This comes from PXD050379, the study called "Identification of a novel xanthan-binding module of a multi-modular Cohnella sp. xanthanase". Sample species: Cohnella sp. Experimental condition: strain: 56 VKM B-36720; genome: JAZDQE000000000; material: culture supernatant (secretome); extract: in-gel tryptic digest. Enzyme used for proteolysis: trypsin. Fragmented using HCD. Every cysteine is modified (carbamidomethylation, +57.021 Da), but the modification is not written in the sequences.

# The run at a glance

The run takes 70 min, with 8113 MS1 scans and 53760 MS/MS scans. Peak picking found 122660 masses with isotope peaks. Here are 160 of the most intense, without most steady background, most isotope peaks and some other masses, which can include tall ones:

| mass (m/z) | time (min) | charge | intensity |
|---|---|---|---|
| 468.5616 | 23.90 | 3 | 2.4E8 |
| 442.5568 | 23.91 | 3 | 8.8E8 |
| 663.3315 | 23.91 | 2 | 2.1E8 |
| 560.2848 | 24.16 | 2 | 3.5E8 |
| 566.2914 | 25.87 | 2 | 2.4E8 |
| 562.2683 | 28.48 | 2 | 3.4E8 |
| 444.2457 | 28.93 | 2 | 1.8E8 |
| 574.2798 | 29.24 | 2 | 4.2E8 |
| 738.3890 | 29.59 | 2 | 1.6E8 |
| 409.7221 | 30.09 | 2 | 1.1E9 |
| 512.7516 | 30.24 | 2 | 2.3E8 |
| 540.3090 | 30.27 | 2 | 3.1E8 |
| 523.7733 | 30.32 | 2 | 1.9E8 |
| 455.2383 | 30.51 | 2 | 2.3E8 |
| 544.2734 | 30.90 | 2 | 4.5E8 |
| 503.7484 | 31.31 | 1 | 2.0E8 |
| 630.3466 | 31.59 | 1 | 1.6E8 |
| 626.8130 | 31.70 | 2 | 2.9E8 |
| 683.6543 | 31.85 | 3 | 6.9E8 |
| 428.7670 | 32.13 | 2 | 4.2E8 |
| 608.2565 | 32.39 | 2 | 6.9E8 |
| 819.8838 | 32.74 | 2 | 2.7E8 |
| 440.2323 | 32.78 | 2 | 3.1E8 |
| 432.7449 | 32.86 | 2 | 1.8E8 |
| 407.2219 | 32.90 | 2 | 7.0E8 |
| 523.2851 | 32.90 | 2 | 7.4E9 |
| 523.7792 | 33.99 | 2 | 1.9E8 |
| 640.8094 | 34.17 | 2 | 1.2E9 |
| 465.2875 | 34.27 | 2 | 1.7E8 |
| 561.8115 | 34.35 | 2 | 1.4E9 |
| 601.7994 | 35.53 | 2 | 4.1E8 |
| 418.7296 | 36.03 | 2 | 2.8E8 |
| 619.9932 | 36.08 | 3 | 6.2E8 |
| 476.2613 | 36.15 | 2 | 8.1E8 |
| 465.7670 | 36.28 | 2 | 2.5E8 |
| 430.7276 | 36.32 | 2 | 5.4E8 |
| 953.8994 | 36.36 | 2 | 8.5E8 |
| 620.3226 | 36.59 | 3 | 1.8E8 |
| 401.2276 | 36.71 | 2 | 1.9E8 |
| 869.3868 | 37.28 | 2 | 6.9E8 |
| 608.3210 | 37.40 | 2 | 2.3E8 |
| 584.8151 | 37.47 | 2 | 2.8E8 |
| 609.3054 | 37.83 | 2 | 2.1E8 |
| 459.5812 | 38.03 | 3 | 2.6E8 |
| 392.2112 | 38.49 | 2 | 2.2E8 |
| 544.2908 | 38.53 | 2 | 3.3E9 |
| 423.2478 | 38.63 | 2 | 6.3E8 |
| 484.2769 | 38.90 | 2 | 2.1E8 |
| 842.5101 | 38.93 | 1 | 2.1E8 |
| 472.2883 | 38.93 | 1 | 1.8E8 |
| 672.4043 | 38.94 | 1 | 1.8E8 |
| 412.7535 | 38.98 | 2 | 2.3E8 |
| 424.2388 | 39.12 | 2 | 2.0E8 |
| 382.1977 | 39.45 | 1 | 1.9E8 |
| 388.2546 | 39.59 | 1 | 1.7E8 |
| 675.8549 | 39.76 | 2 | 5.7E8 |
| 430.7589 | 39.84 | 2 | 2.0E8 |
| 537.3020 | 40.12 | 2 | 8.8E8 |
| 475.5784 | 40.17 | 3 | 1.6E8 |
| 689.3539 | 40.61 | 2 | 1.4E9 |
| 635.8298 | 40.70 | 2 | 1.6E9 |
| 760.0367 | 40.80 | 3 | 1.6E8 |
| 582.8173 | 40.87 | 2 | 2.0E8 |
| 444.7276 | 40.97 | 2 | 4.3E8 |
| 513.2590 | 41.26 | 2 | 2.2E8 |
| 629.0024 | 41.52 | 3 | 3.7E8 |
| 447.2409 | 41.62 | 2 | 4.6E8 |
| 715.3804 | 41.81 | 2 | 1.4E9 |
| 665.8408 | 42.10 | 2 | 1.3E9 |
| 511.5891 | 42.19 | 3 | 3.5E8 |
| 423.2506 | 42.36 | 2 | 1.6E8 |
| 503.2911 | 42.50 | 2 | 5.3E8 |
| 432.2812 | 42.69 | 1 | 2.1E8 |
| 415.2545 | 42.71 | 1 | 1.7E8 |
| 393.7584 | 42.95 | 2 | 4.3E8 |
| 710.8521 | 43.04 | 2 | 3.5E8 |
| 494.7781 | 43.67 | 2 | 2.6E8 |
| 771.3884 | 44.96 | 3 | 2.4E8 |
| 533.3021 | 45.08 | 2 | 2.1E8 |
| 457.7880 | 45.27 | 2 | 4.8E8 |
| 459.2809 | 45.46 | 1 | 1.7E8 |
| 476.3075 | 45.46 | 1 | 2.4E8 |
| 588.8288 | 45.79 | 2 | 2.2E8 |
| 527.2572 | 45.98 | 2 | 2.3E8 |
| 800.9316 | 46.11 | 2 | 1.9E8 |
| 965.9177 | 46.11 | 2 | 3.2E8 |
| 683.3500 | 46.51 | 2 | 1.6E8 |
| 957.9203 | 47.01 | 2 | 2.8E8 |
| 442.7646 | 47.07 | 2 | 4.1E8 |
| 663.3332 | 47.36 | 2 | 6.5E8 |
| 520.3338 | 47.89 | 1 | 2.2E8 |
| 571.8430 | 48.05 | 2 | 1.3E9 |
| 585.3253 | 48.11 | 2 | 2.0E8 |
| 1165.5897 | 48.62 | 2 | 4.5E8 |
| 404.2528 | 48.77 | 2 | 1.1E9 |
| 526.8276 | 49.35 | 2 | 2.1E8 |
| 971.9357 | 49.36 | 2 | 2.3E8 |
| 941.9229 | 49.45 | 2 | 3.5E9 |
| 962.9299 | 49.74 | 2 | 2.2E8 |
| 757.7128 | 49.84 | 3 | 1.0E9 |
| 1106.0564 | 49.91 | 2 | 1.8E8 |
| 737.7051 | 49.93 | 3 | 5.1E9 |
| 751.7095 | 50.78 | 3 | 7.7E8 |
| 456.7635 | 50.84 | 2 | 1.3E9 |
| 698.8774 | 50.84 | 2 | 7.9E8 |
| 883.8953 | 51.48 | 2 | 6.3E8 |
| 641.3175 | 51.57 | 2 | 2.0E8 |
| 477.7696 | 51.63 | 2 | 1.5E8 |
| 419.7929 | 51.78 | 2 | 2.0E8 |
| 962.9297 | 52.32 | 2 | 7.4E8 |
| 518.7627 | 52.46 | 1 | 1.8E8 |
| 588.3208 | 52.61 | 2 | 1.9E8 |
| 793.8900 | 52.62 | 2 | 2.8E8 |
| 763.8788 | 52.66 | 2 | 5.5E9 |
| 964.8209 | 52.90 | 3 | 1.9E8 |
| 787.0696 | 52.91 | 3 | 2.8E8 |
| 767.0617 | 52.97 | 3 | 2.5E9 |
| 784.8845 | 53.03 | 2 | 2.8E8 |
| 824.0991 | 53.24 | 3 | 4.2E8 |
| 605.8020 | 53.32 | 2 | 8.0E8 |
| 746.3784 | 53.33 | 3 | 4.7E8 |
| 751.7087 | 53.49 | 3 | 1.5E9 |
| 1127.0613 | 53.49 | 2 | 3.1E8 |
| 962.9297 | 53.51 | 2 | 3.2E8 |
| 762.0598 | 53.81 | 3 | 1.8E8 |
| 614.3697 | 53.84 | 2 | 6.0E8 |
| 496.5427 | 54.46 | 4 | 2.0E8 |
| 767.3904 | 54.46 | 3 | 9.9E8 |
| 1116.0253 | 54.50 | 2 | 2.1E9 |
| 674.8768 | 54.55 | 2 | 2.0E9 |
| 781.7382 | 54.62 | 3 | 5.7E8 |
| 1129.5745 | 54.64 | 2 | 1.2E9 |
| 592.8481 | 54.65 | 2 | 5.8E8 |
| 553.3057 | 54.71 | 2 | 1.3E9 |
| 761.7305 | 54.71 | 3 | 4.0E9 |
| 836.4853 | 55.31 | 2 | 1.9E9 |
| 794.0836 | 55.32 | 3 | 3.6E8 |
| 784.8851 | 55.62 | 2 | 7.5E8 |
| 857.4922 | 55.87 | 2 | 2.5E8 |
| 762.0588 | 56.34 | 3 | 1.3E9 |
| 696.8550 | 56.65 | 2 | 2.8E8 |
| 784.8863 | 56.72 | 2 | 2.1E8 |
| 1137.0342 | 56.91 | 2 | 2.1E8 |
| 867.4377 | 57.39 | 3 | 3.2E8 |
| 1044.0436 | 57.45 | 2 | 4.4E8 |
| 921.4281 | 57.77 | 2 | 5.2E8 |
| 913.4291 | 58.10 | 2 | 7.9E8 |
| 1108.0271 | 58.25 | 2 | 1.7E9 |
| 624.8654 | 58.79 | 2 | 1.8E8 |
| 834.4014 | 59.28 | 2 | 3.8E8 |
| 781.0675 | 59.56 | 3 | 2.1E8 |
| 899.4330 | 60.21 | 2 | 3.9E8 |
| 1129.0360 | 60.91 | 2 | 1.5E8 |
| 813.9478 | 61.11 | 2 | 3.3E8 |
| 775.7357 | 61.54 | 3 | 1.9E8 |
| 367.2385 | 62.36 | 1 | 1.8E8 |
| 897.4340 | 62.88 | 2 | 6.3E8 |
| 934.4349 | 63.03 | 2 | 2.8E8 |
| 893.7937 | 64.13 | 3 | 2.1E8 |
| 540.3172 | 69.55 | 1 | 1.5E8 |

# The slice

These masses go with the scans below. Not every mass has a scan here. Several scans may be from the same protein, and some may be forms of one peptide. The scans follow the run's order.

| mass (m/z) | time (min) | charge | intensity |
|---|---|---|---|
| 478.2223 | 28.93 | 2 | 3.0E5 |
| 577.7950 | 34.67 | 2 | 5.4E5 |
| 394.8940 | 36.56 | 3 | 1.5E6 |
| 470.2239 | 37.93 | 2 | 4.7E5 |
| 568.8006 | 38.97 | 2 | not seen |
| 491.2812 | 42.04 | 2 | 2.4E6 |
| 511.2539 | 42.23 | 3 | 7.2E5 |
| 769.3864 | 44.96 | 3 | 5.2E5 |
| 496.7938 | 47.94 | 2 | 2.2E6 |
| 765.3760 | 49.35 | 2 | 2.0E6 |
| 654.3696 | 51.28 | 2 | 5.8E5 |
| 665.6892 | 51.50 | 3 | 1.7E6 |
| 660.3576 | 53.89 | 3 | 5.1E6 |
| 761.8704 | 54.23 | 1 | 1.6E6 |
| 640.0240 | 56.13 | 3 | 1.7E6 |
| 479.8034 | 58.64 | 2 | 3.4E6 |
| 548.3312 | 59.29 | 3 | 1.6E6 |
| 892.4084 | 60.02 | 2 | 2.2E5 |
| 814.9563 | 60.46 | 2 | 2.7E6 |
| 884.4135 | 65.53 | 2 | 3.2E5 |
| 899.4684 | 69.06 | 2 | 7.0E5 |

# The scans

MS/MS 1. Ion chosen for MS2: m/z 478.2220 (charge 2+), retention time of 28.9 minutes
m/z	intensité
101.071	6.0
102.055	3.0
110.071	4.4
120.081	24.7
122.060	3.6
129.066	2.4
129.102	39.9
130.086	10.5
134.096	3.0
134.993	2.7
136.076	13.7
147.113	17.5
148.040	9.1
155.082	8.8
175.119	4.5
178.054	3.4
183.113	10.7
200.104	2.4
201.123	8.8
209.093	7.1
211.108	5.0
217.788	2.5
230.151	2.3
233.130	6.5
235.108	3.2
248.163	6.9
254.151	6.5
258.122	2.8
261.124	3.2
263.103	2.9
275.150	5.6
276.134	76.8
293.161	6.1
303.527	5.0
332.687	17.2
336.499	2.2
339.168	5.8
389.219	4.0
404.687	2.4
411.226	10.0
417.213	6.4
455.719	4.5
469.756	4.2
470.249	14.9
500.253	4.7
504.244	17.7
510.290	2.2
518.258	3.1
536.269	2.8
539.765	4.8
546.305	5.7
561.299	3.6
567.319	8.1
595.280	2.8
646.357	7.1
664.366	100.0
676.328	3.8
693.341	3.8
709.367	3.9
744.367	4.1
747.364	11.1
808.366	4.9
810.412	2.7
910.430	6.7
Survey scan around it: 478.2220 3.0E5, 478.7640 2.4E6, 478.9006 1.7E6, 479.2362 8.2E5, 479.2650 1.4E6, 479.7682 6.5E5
Best hit: FDM[Oxidation]YHVK [95%]
Source protein: DUF47 family protein (KB449_24400, A0ABT6TQB3, Cohnella hashimotonis)
Peak assignments:
- 129.10: y1-H2O
- 120.08: imm F
- 147.11: y1
- 136.08: imm Y
- 130.09: y1-NH3
- 546.31: y4
- 808.37: y6
- 110.07: imm H
- 744.37: y6-CH4SO
- 693.34: y5
- 235.11: a2
- 263.10: b2
- 404.69: y6²⁺

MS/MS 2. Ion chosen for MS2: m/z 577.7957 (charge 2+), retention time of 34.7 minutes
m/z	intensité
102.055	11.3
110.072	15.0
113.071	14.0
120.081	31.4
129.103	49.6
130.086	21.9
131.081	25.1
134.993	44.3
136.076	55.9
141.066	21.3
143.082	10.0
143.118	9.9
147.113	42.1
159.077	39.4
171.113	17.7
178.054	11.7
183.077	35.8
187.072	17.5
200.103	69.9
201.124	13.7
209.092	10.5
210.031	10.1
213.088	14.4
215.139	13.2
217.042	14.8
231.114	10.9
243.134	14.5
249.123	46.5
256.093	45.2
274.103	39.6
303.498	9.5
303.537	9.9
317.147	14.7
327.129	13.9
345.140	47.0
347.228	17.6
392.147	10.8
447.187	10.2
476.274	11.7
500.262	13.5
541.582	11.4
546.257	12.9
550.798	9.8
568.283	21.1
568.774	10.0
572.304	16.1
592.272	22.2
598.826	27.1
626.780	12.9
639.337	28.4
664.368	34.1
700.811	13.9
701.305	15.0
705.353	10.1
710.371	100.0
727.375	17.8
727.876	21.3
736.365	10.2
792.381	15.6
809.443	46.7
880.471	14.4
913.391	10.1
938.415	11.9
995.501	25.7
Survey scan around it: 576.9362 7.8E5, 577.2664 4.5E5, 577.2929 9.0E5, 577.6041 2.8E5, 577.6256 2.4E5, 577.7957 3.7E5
Best hit: GTDAVAYETVK isolated at M+1 [99%]
Source protein: BMP family protein (KB449_30255, A0ABT6TQX9, Cohnella hashimotonis)
Peak assignments:
- 710.37: y6
- 136.08: imm Y
- 129.10: y1-H2O
- 345.14: b4
- 809.44: y7
- 256.09: b3-H2O
- 147.11: y1
- 274.10: b3
- 159.08: b2
- 639.34: y5
- 995.50: y9
- 131.08: a2
- 130.09: y1-NH3
- 141.07: b2-H2O
- 568.28: p-H2O²⁺
- 171.11: internal AV
- 347.23: y3
- 187.07: internal DA
- 317.15: a4
- 880.47: y8
- 327.13: b4-H2O
- 201.12: internal TV
- 476.27: y4
- 102.06: imm E
- 568.77: p-NH3²⁺
- 143.12: internal AV-CO

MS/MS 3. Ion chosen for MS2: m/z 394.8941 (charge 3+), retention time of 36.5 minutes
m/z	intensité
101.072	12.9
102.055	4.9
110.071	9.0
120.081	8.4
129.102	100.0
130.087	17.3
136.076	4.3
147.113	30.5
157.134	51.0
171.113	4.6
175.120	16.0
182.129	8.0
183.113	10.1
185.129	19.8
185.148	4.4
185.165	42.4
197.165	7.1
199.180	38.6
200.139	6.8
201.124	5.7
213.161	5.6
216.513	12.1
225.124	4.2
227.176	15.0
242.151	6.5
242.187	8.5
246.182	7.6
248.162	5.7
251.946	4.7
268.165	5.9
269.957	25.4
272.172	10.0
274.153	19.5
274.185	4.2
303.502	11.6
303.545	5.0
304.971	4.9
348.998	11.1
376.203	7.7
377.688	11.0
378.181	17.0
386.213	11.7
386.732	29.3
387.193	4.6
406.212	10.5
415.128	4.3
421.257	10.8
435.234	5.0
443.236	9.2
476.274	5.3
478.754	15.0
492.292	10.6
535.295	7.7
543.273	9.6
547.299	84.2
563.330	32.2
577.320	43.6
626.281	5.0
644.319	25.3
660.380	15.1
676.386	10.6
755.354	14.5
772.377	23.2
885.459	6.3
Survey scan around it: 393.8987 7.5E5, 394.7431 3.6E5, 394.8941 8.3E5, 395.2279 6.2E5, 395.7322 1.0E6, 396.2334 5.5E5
Best hit: LLAIQTHCVK [99%]
Source protein: DUF47 family protein (KB449_24400, A0ABT6TQB3, Cohnella hashimotonis)
Peak assignments:
- 129.10: y1-H2O
- 199.18: a2
- 147.11: y1
- 644.32: y5
- 772.38: y6
- 130.09: y1-NH3
- 378.18: y6-NH3²⁺
- 478.75: y8²⁺
- 227.18: b2
- 755.35: y6-NH3
- 101.07: imm Q
- 377.69: y6-H2O²⁺
- 406.21: y3
- 543.27: y4
- 443.24: y7²⁺
- 110.07: imm H
- 535.30: y9²⁺
- 246.18: y2
- 885.46: y7

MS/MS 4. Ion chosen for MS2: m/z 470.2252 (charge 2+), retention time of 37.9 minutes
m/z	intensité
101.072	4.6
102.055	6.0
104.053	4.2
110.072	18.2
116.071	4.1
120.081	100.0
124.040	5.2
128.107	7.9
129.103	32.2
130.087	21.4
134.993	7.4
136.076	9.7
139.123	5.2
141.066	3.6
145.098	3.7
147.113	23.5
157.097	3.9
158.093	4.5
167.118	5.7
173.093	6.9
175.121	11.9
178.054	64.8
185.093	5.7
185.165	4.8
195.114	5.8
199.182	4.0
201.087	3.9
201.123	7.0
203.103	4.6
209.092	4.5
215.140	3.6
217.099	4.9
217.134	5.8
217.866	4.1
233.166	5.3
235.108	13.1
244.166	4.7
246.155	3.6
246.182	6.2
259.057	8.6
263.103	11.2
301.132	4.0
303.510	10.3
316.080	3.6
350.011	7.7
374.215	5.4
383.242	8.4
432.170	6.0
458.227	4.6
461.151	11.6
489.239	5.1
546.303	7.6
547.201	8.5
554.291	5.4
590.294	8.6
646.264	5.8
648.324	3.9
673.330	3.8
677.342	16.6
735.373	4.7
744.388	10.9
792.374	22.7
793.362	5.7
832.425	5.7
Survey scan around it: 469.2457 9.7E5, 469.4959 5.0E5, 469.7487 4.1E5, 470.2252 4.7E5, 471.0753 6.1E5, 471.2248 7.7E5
Against scan 1, this peptide measures about 15.99 Da lighter. The peaks in common include scan 1's b2, y1 and y4. Shifted by that mass: scan 1's y5 to 677.34, y6 to 792.37.
Best hit: FDMYHVK [99%]
Source protein: DUF47 family protein (KB449_24400, A0ABT6TQB3, Cohnella hashimotonis)
Peak assignments:
- 120.08: imm F
- 129.10: y1-H2O
- 147.11: y1
- 792.37: y6
- 130.09: y1-NH3
- 110.07: imm H
- 677.34: y5
- 235.11: a2
- 263.10: b2
- 136.08: imm Y
- 547.20: internal DMYH
- 383.24: y3
- 546.30: y4
- 246.18: y2
- 432.17: internal MYH
- 104.05: imm M
- 301.13: internal YH

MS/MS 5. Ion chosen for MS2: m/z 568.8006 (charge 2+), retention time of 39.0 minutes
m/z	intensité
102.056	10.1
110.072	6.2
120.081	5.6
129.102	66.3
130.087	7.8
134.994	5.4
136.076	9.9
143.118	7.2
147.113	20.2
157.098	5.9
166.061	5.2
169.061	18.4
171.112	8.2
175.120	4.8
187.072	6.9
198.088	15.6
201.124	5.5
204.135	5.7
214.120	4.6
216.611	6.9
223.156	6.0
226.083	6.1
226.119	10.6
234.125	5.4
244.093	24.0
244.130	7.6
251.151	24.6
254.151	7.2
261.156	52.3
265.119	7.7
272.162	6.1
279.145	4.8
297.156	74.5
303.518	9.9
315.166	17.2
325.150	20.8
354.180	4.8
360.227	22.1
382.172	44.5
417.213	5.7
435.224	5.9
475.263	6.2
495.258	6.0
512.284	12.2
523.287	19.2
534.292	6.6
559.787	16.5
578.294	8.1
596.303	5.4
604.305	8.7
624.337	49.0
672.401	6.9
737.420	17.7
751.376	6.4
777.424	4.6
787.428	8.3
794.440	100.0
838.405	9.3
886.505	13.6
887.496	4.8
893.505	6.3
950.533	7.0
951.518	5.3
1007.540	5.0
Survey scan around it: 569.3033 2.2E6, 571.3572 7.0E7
Best hit: EGGVGLTYVNK [99%]
Source protein: BMP family protein (KB449_30255, A0ABT6TQX9, Cohnella hashimotonis)
Peak assignments:
- 794.44: y7
- 129.10: y1-H2O
- 261.16: y2
- 624.34: y5
- 382.17: b5-H2O
- 244.09: b3
- 360.23: y3
- 325.15: b4-H2O
- 147.11: y1
- 523.29: y4
- 169.06: b2-H2O
- 737.42: y6
- 102.06: a1
- 136.08: imm Y
- 171.11: internal GL
- 130.09: y1-NH3
- 265.12: internal TY
- 244.13: y2-NH3
- 143.12: internal GL-CO
- 254.15: internal GLT-H2O
- 950.53: y9
- 187.07: b2
- 893.51: y8
- 226.08: b3-H2O
- 272.16: internal GLT
- 495.26: b6-H2O
- 157.10: internal GV
- 435.22: internal GLTY
- 596.30: b7-H2O
- 214.12: internal VN
- 777.42: y7-NH3

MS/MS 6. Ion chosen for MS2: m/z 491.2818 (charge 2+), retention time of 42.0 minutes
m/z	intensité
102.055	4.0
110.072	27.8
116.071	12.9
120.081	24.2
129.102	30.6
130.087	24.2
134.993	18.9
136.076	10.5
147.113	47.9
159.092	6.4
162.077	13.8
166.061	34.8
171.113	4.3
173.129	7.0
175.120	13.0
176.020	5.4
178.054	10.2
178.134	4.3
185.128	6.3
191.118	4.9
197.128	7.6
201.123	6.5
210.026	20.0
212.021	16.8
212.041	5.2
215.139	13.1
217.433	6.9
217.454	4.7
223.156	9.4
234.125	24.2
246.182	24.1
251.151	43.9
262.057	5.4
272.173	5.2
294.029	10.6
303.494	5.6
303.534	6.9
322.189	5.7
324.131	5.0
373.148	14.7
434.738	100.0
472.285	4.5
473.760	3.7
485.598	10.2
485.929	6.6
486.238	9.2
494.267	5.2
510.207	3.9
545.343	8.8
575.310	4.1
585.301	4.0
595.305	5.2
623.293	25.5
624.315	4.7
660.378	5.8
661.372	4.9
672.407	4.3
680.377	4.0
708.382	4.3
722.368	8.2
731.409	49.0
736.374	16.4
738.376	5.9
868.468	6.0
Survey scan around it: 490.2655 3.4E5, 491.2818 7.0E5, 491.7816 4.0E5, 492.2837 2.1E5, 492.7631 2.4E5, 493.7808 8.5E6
Best hit: IHADWIVK [99%]
Source protein: ATP-dependent Clp protease proteolytic subunit (clpP, A0ABT6TET7, Cohnella hashimotonis)
Peak assignments:
- 434.74: y7²⁺
- 731.41: y6
- 147.11: y1
- 251.15: b2
- 129.10: y1-H2O
- 110.07: imm H
- 623.29: b5
- 130.09: y1-NH3
- 246.18: y2
- 736.37: b6
- 373.15: internal ADW
- 223.16: a2
- 486.24: internal ADWI
- 545.34: y4
- 159.09: imm W
- 868.47: y7
- 660.38: y5
- 322.19: b3
- 324.13: internal HAD
- 708.38: a6
- 510.21: internal HADW

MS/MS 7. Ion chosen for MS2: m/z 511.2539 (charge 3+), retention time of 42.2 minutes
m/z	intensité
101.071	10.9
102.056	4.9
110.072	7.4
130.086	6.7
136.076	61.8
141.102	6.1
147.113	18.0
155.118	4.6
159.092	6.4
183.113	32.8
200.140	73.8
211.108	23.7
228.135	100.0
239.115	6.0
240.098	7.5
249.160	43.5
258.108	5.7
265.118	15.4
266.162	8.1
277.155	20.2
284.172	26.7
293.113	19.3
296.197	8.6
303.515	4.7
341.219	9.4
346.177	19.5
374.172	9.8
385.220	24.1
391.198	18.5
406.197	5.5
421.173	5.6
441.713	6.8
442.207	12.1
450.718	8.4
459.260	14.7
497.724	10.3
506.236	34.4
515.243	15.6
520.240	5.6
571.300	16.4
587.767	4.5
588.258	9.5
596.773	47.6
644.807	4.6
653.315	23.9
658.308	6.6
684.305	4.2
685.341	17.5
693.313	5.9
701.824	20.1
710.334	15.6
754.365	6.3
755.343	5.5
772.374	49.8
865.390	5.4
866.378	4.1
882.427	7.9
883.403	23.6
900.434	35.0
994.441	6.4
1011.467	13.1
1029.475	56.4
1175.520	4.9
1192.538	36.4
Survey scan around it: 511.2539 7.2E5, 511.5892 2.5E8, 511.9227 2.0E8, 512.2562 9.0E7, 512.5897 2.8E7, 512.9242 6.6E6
Best hit: unidentified

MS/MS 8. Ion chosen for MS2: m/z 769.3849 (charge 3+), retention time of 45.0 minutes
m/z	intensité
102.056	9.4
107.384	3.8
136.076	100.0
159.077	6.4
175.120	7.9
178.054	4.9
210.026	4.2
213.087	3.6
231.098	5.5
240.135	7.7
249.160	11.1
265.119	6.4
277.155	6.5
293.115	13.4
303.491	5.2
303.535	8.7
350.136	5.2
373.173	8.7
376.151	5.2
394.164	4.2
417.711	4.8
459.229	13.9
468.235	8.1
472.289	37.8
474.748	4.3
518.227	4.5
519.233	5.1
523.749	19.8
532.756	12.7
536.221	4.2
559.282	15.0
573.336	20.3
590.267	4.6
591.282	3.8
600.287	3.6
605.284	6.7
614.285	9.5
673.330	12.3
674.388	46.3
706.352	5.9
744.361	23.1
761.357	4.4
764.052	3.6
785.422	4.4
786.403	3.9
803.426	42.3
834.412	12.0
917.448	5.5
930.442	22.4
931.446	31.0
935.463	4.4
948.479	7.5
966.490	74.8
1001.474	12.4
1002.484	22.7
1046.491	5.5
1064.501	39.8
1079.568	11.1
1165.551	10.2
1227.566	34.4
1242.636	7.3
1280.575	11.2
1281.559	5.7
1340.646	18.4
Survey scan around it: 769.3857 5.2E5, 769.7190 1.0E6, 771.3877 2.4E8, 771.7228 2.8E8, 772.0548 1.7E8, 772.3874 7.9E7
Best hit: unknown

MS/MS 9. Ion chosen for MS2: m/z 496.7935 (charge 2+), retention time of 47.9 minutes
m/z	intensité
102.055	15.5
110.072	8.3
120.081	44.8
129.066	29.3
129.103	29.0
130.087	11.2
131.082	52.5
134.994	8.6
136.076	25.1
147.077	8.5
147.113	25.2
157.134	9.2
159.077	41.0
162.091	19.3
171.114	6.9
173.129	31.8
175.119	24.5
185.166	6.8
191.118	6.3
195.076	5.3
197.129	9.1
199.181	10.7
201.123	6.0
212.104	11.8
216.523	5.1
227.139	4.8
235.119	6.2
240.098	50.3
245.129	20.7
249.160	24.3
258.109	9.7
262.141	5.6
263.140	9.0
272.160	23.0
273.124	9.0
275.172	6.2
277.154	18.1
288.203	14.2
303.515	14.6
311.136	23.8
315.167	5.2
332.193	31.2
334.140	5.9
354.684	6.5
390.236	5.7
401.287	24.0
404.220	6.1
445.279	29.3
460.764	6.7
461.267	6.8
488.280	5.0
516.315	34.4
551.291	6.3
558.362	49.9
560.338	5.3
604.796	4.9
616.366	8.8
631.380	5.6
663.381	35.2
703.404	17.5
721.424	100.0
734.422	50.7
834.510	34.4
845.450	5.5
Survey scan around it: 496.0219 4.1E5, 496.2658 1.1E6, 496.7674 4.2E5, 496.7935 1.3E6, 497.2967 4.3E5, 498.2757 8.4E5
Best hit: SAIYLLGQK [99%]
Source protein: DUF47 family protein (KB449_24400, A0ABT6TQB3, Cohnella hashimotonis)
Peak assignments:
- 721.42: y6
- 131.08: a2
- 558.36: y5
- 159.08: b2
- 834.51: y7
- 332.19: y3
- 445.28: y4
- 129.10: y1-H2O
- 147.11: y1
- 136.08: imm Y
- 272.16: b3
- 130.09: y1-NH3
- 275.17: y2
- 315.17: y3-NH3
- 488.28: p-NH3²⁺

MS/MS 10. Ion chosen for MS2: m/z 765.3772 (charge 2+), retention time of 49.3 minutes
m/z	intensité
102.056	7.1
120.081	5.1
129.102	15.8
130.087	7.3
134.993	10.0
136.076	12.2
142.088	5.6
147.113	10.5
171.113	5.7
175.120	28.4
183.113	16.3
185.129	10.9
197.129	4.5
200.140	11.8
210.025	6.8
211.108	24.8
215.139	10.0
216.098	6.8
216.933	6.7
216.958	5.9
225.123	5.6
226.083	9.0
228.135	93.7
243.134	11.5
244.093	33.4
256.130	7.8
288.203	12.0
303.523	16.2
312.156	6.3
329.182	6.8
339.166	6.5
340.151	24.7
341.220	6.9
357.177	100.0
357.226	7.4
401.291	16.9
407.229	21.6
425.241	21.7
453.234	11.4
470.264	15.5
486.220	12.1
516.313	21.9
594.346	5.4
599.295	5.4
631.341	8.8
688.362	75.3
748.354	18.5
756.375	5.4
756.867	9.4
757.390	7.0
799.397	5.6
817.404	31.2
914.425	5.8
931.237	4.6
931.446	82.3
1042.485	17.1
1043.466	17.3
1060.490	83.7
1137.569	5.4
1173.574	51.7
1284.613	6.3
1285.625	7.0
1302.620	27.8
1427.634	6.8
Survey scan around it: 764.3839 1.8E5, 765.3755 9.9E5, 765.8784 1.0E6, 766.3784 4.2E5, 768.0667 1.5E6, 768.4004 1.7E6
Best hit: LNELENEGDDLLR [99%]
Source protein: DUF47 family protein (KB449_24400, A0ABT6TQB3, Cohnella hashimotonis)
Peak assignments:
- 357.18: b3
- 228.14: b2
- 1060.49: y9
- 931.45: y8
- 688.36: y6
- 1173.57: y10
- 244.09: internal NE
- 817.40: y7
- 175.12: y1
- 1302.62: y11
- 211.11: b2-NH3
- 340.15: b3-NH3
- 516.31: y4
- 1043.47: y9-NH3
- 1042.49: y9-H2O
- 401.29: y3
- 470.26: b4
- 486.22: internal NELE
- 288.20: y2
- 200.14: a2
- 243.13: internal EL
- 453.23: b4-NH3
- 215.14: internal EL-CO
- 756.87: p-NH3²⁺
- 226.08: internal NE-H2O
- 631.34: y5
- 102.06: imm E
- 1285.63: y11-H2O isotope
- 216.10: internal NE-CO
- 329.18: a3
- 339.17: b3-H2O
- 1284.61: y11-H2O
- 914.43: y8-NH3
- 799.40: y7-H2O
- 225.12: internal EL-H2O
- 756.38: p-H2O²⁺

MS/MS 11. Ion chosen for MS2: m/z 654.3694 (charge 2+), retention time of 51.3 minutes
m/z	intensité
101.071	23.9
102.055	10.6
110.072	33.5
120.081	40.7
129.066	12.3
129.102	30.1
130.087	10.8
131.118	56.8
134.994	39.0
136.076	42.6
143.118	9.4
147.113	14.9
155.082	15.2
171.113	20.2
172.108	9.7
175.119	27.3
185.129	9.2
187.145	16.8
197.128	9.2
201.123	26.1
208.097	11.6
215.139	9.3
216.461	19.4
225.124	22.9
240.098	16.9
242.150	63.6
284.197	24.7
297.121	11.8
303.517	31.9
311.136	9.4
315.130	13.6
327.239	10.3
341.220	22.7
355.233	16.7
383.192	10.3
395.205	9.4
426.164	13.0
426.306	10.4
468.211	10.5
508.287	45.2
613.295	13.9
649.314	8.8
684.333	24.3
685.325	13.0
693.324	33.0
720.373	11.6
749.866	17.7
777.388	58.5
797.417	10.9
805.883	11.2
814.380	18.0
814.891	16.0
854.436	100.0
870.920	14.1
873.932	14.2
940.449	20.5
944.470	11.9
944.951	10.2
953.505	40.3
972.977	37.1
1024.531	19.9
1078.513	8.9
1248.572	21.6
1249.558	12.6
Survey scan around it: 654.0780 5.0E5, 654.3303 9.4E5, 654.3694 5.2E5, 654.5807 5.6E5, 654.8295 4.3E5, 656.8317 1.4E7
Best hit: LGLAVGLATSSYR [99%]
Source protein: HAD family hydrolase (KB449_03805, A0ABT6TDY9, Cohnella hashimotonis)
Peak assignments:
- 854.44: y8
- 242.15: internal GLA
- 136.08: imm Y
- 953.51: y9
- 175.12: y1
- 284.20: b3
- 684.33: y6
- 341.22: internal GLAV
- 171.11: b2
- 355.23: b4
- 613.30: y5
- 797.42: y7
- 327.24: a4
- 143.12: a2

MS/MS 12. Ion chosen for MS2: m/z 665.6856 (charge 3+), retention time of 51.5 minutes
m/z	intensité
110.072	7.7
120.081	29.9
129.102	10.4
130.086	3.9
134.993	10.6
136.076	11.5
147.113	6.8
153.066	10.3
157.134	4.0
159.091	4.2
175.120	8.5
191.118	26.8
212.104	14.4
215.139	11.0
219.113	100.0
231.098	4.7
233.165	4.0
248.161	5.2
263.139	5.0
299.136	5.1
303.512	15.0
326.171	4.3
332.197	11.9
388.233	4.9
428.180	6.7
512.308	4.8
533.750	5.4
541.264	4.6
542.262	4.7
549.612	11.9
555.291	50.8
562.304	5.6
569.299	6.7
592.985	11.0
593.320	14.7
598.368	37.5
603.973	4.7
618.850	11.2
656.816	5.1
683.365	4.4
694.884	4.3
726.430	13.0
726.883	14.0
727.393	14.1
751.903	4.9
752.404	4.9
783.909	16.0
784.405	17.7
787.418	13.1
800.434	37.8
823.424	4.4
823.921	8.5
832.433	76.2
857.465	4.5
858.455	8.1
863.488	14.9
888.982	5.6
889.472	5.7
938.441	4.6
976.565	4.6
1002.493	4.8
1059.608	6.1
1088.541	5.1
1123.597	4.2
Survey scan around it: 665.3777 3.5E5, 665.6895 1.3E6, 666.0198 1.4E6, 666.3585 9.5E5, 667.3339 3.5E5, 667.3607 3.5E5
Best hit: FALPNSEIM[Oxidation]IHQPLGGVR [99%]
Source protein: ATP-dependent Clp protease proteolytic subunit (clpP, A0ABT6TET7, Cohnella hashimotonis)
Peak assignments:
- 219.11: b2
- 832.43: y15²⁺
- 555.29: y15³⁺
- 800.43: y15-CH4SO²⁺
- 598.37: y6
- 120.08: imm F
- 191.12: a2
- 784.41: y14²⁺ isotope
- 783.91: y14²⁺
- 863.49: y8
- 593.32: y16³⁺ isotope
- 212.10: internal PN
- 726.88: y13²⁺
- 726.43: y7
- 332.20: b3
- 618.85: y11²⁺
- 592.99: y16³⁺
- 175.12: y1
- 823.92: b15-H2O²⁺
- 110.07: imm H
- 428.18: internal PNSE
- 1059.61: y10-CH4SO
- 562.30: y10²⁺
- 888.98: y16²⁺
- 299.14: internal PNS
- 388.23: y4
- 541.26: internal PNSEI
- 976.57: y9
- 823.42: y15-H2O²⁺
- 683.37: y12²⁺
- 694.88: y13-CH4SO²⁺
- 1123.60: y10

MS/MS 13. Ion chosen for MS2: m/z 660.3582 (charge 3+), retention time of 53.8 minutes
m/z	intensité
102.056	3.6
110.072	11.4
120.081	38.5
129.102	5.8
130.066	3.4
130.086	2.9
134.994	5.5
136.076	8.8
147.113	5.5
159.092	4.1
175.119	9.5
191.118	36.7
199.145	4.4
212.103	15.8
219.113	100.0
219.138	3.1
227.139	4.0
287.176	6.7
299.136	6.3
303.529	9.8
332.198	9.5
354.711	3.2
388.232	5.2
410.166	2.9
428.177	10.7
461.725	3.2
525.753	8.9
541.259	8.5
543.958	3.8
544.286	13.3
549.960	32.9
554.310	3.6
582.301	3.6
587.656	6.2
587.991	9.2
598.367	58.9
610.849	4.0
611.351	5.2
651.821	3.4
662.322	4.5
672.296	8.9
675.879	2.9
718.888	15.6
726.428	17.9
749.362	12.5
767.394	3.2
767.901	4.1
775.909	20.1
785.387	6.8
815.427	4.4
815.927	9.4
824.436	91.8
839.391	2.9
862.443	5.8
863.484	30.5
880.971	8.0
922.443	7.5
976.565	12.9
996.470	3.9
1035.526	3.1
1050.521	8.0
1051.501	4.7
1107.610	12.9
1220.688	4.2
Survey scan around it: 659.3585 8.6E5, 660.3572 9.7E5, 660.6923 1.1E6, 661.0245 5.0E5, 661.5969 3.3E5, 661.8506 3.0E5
Compared with scan 12, the neutral mass is about 15.98 Da lighter. Shared peaks include that scan's b2, b3, y1, y4, y6, y7, y8 and y9. Shifted by that mass, divided by the ion's charge: that scan's y10 to 1107.61, y10²⁺ to 554.31, y11²⁺ to 610.85, y13²⁺ to 718.89, y14²⁺ to 775.91.
Best hit: FALPNSEIMIHQPLGGVR [99%]
Source protein: ATP-dependent Clp protease proteolytic subunit (clpP, A0ABT6TET7, Cohnella hashimotonis)
Peak assignments:
- 219.11: b2
- 824.44: y15²⁺
- 598.37: y6
- 120.08: imm F
- 191.12: a2
- 549.96: y15³⁺
- 863.48: y8
- 775.91: y14²⁺
- 726.43: y7
- 212.10: internal PN
- 718.89: y13²⁺
- 1107.61: y10
- 976.57: y9
- 110.07: imm H
- 428.18: internal PNSE
- 175.12: y1
- 332.20: b3
- 815.93: b15-H2O²⁺
- 587.99: y16³⁺ isotope
- 541.26: internal PNSEI
- 880.97: y16²⁺
- 299.14: internal PNS
- 587.66: y16³⁺
- 611.35: y11²⁺ isotope
- 388.23: y4
- 815.43: y15-H2O²⁺
- 1220.69: y11
- 767.90: y14-NH3²⁺ isotope
- 610.85: y11²⁺
- 554.31: y10²⁺
- 102.06: imm E
- 767.39: y14-NH3²⁺

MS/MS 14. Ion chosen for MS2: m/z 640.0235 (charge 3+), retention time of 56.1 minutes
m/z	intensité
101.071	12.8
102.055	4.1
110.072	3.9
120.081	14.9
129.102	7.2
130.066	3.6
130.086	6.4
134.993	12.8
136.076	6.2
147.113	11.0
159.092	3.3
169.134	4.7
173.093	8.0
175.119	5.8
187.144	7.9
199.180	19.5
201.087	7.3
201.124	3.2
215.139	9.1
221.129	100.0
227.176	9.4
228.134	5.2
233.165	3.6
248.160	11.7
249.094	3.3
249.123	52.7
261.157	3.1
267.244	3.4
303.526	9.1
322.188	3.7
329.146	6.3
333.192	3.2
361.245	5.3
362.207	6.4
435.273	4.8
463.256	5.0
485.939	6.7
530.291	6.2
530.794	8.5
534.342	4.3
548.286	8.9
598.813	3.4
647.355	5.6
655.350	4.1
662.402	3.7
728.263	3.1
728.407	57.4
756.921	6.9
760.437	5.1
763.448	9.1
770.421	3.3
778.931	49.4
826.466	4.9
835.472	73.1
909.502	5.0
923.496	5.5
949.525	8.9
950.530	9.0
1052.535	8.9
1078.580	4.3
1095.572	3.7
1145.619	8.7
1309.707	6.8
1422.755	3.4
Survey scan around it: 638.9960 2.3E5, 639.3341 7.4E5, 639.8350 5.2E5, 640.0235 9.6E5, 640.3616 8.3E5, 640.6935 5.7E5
Best hit: unknown

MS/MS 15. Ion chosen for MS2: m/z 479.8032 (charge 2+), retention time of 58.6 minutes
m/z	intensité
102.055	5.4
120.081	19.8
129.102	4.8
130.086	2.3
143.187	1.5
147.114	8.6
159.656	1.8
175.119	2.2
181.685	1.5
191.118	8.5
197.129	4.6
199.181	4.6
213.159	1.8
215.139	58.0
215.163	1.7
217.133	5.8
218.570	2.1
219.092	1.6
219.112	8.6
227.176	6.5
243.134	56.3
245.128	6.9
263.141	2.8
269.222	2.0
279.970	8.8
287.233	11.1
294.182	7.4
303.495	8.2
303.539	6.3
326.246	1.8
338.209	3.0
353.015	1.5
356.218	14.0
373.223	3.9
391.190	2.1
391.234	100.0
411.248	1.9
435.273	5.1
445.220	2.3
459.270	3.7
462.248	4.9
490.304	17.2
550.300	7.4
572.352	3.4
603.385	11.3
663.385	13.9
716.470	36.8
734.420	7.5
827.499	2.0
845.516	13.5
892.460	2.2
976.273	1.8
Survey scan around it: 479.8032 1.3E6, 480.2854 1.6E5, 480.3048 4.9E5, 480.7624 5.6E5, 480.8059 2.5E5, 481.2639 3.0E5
Best hit: LELLVPFK [99%]
Source protein: DUF4163 domain-containing protein (KB449_17780, A0ABT6TJC7, Cohnella hashimotonis)
Peak assignments:
- 391.23: y3
- 215.14: a2
- 243.13: b2
- 716.47: y6
- 120.08: imm F
- 490.30: y4
- 356.22: b3
- 845.52: y7
- 603.39: y5
- 147.11: y1
- 294.18: y2
- 245.13: internal PF
- 227.18: internal LL
- 217.13: internal PF-CO
- 102.06: imm E
- 129.10: y1-H2O
- 199.18: internal LL-CO
- 197.13: internal VP
- 373.22: y3-H2O
- 338.21: b3-H2O
- 130.09: y1-NH3
- 827.50: y7-H2O
- 326.25: internal LLV
- 213.16: internal LV

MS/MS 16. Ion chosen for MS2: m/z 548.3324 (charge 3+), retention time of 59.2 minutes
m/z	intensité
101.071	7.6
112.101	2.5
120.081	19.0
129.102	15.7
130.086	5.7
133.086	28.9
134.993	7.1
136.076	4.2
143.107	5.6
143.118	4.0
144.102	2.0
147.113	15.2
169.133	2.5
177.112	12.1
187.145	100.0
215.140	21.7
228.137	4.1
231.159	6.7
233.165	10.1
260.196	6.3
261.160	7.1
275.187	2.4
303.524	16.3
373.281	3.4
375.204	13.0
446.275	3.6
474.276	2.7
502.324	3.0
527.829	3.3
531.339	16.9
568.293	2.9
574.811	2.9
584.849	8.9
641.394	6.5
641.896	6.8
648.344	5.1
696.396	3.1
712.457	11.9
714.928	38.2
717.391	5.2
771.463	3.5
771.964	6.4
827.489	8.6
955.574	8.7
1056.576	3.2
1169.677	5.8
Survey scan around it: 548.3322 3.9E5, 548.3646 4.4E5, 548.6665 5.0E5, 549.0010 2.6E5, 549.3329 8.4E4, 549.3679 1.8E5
Best hit: TLFLNVKDPIELIK [99%]
Source protein: DUF47 family protein (KB449_24400, A0ABT6TQB3, Cohnella hashimotonis)
Peak assignments:
- 187.15: y3²⁺
- 714.93: y12²⁺
- 215.14: b2
- 120.08: imm F
- 129.10: y1-H2O
- 147.11: y1
- 375.20: internal FLN
- 712.46: y6
- 233.17: internal LF-CO
- 584.85: y10²⁺
- 955.57: y8
- 827.49: y7
- 261.16: internal LF
- 641.90: y11²⁺ isotope
- 641.39: y11²⁺
- 771.96: y13²⁺ isotope
- 260.20: y2
- 130.09: y1-NH3
- 228.14: internal LN
- 771.46: y13²⁺
- 373.28: y3
- 527.83: y9²⁺
- 502.32: y4

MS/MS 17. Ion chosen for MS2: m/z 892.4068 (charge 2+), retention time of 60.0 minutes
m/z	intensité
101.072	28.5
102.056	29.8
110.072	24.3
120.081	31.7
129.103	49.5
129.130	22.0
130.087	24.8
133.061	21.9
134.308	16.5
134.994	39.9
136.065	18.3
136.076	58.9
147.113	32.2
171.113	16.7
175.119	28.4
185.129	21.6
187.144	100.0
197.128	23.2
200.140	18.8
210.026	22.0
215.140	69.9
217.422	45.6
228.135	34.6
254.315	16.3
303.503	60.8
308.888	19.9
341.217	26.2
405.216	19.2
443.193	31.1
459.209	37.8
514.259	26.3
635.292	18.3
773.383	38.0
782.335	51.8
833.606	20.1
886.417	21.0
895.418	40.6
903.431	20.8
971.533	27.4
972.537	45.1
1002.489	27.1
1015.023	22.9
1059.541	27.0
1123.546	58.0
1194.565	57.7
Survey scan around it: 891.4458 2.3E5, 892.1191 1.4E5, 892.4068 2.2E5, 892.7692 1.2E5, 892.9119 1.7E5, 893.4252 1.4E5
Best hit: TLEDMADLIM[Oxidation]ETTER [99%]
Source protein: DUF47 family protein (KB449_24400, A0ABT6TQB3, Cohnella hashimotonis)
Peak assignments:
- 187.14: a2
- 215.14: b2
- 1123.55: y9
- 1194.57: y10
- 782.34: y6
- 895.42: y7
- 459.21: b4
- 102.06: imm E
- 175.12: y1
- 1002.49: b9
- 197.13: b2-H2O
- 405.22: y3
- 635.29: y5

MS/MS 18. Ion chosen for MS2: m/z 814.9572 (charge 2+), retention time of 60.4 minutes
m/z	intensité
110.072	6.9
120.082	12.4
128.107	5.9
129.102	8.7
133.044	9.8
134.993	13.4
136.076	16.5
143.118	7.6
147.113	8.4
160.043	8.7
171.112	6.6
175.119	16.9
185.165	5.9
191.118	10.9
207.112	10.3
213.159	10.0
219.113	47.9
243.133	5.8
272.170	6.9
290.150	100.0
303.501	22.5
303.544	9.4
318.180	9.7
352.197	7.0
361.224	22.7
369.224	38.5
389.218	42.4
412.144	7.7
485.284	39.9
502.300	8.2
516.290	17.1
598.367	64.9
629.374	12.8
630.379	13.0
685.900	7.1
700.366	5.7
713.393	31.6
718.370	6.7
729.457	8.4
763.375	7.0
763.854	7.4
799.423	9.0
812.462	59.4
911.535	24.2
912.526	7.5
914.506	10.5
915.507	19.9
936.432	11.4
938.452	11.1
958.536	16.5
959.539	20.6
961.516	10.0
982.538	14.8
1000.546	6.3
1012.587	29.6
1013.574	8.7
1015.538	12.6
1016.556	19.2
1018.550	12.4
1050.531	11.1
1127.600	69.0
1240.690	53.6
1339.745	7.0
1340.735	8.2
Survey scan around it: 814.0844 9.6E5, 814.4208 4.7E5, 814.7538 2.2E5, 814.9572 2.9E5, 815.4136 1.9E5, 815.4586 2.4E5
Best hit: AFAVIDTVVDLPNVR [99%]
Source protein: BMP family protein (KB449_30255, A0ABT6TQX9, Cohnella hashimotonis)
Peak assignments:
- 290.15: b3
- 1127.60: y10
- 598.37: y5
- 812.46: y7
- 1240.69: y11
- 219.11: b2
- 389.22: b4
- 485.28: y4
- 713.39: y6
- 1012.59: y9
- 911.54: y8
- 361.22: a4
- 175.12: y1
- 120.08: imm F
- 191.12: a2
- 213.16: internal VI
- 318.18: internal FAV
- 502.30: b5
- 143.12: internal AV-CO
- 718.37: b7
- 171.11: internal AV
- 185.17: internal VI-CO
- 700.37: b7-H2O

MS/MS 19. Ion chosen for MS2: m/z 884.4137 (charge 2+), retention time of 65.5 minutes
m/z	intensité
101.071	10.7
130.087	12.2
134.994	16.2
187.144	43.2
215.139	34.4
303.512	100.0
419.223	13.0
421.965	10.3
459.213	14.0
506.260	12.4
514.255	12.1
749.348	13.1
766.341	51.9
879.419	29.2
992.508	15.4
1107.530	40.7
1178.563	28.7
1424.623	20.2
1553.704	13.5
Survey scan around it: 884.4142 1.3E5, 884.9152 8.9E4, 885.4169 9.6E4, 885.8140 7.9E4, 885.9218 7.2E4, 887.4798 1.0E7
Compared with scan 17, the neutral mass is about 15.99 Da lighter. The peaks in common include that scan's b2 and b4. Shifted by that mass: that scan's y6 to 766.34, y7 to 879.42, y10 to 1178.56.
Best hit: TLEDMADLIMETTER [99%]
Source protein: DUF47 family protein (KB449_24400, A0ABT6TQB3, Cohnella hashimotonis)
Peak assignments:
- 766.34: y6
- 187.14: a2
- 1107.53: y9
- 215.14: b2
- 879.42: y7
- 1178.56: y10
- 1424.62: y12
- 992.51: y8
- 459.21: b4
- 1553.70: y13
- 506.26: y4

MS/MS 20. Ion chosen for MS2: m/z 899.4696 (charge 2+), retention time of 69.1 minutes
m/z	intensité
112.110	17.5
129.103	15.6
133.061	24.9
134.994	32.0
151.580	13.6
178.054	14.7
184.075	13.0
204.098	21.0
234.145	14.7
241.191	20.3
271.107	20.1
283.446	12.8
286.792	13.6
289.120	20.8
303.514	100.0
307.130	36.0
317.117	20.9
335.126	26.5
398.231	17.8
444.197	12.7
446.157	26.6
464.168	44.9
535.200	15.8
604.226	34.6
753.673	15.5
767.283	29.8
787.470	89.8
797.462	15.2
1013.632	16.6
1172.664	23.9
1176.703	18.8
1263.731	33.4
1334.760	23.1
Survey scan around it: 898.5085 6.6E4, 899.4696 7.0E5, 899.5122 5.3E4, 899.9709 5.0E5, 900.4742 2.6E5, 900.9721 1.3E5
Best hit: [Acetyl]-EYEASYLLGAAAALVSK [35%]
Source protein: BMP family protein (KB449_30255, A0ABT6TQX9, Cohnella hashimotonis), if the peptide is right
Peak assignments:
- 787.47: y9
- 464.17: b3
- 307.13: a2
- 604.23: b5-H2O
- 1263.73: y13
- 767.28: b6-H2O
- 446.16: b3-H2O
- 335.13: b2
- 1334.76: y14
- 317.12: b2-H2O
- 1176.70: y12
- 1013.63: y11
- 535.20: b4
- 129.10: y1-H2O
- 234.15: y2

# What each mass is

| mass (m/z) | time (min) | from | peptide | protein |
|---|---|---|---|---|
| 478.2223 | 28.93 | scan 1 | FDM[Oxidation]YHVK | DUF47 family protein (A0ABT6TQB3) |
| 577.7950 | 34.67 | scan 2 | GTDAVAYETVK isolated at M+1 | BMP family protein (A0ABT6TQX9) |
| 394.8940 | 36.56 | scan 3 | LLAIQTHCVK | DUF47 family protein (A0ABT6TQB3) |
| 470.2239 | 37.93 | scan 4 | FDMYHVK | DUF47 family protein (A0ABT6TQB3) |
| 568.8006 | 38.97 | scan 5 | EGGVGLTYVNK | BMP family protein (A0ABT6TQX9) |
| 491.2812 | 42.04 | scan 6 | IHADWIVK | clpP |
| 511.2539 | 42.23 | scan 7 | unlabelled | - |
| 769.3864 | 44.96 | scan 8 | unlabelled | - |
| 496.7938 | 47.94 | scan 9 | SAIYLLGQK | DUF47 family protein (A0ABT6TQB3) |
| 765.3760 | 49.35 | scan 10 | LNELENEGDDLLR | DUF47 family protein (A0ABT6TQB3) |
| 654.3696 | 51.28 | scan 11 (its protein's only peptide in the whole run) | LGLAVGLATSSYR | HAD family hydrolase (A0ABT6TDY9) (rests on one peptide) |
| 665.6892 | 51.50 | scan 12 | FALPNSEIM[Oxidation]IHQPLGGVR | clpP |
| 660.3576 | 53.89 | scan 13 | FALPNSEIMIHQPLGGVR | clpP |
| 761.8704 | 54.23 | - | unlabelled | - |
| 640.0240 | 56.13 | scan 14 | unlabelled | - |
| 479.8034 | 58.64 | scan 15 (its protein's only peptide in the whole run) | LELLVPFK | DUF4163 domain-containing protein (A0ABT6TJC7) (rests on one peptide) |
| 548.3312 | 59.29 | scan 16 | TLFLNVKDPIELIK | DUF47 family protein (A0ABT6TQB3) |
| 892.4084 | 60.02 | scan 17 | TLEDMADLIM[Oxidation]ETTER | DUF47 family protein (A0ABT6TQB3) |
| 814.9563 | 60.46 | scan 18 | AFAVIDTVVDLPNVR | BMP family protein (A0ABT6TQX9) |
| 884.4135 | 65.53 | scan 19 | TLEDMADLIMETTER | DUF47 family protein (A0ABT6TQB3) |
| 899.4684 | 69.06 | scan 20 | [Acetyl]-EYEASYLLGAAAALVSK (only a guess) | BMP family protein (A0ABT6TQX9), if the peptide is right |

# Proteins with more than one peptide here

- Scans 1, 3, 4, 9, 10, 16, 17 and 19: 6 peptides of DUF47 family protein (KB449_24400, A0ABT6TQB3, Cohnella hashimotonis). These scans cover residues 11-25, 96-102, 124-132, 134-156 and 161-174 of its 204 residues.
- Scans 2, 5 and 18: 3 peptides of BMP family protein (KB449_30255, A0ABT6TQX9, Cohnella hashimotonis). These scans cover residues 141-155, 283-293 and 311-321 of its 359 residues. Scan 20 may belong here too.
- Scans 6, 12 and 13: 2 peptides of ATP-dependent Clp protease proteolytic subunit (clpP, A0ABT6TET7, Cohnella hashimotonis). These scans cover residues 113-130 and 138-145 of its 196 residues.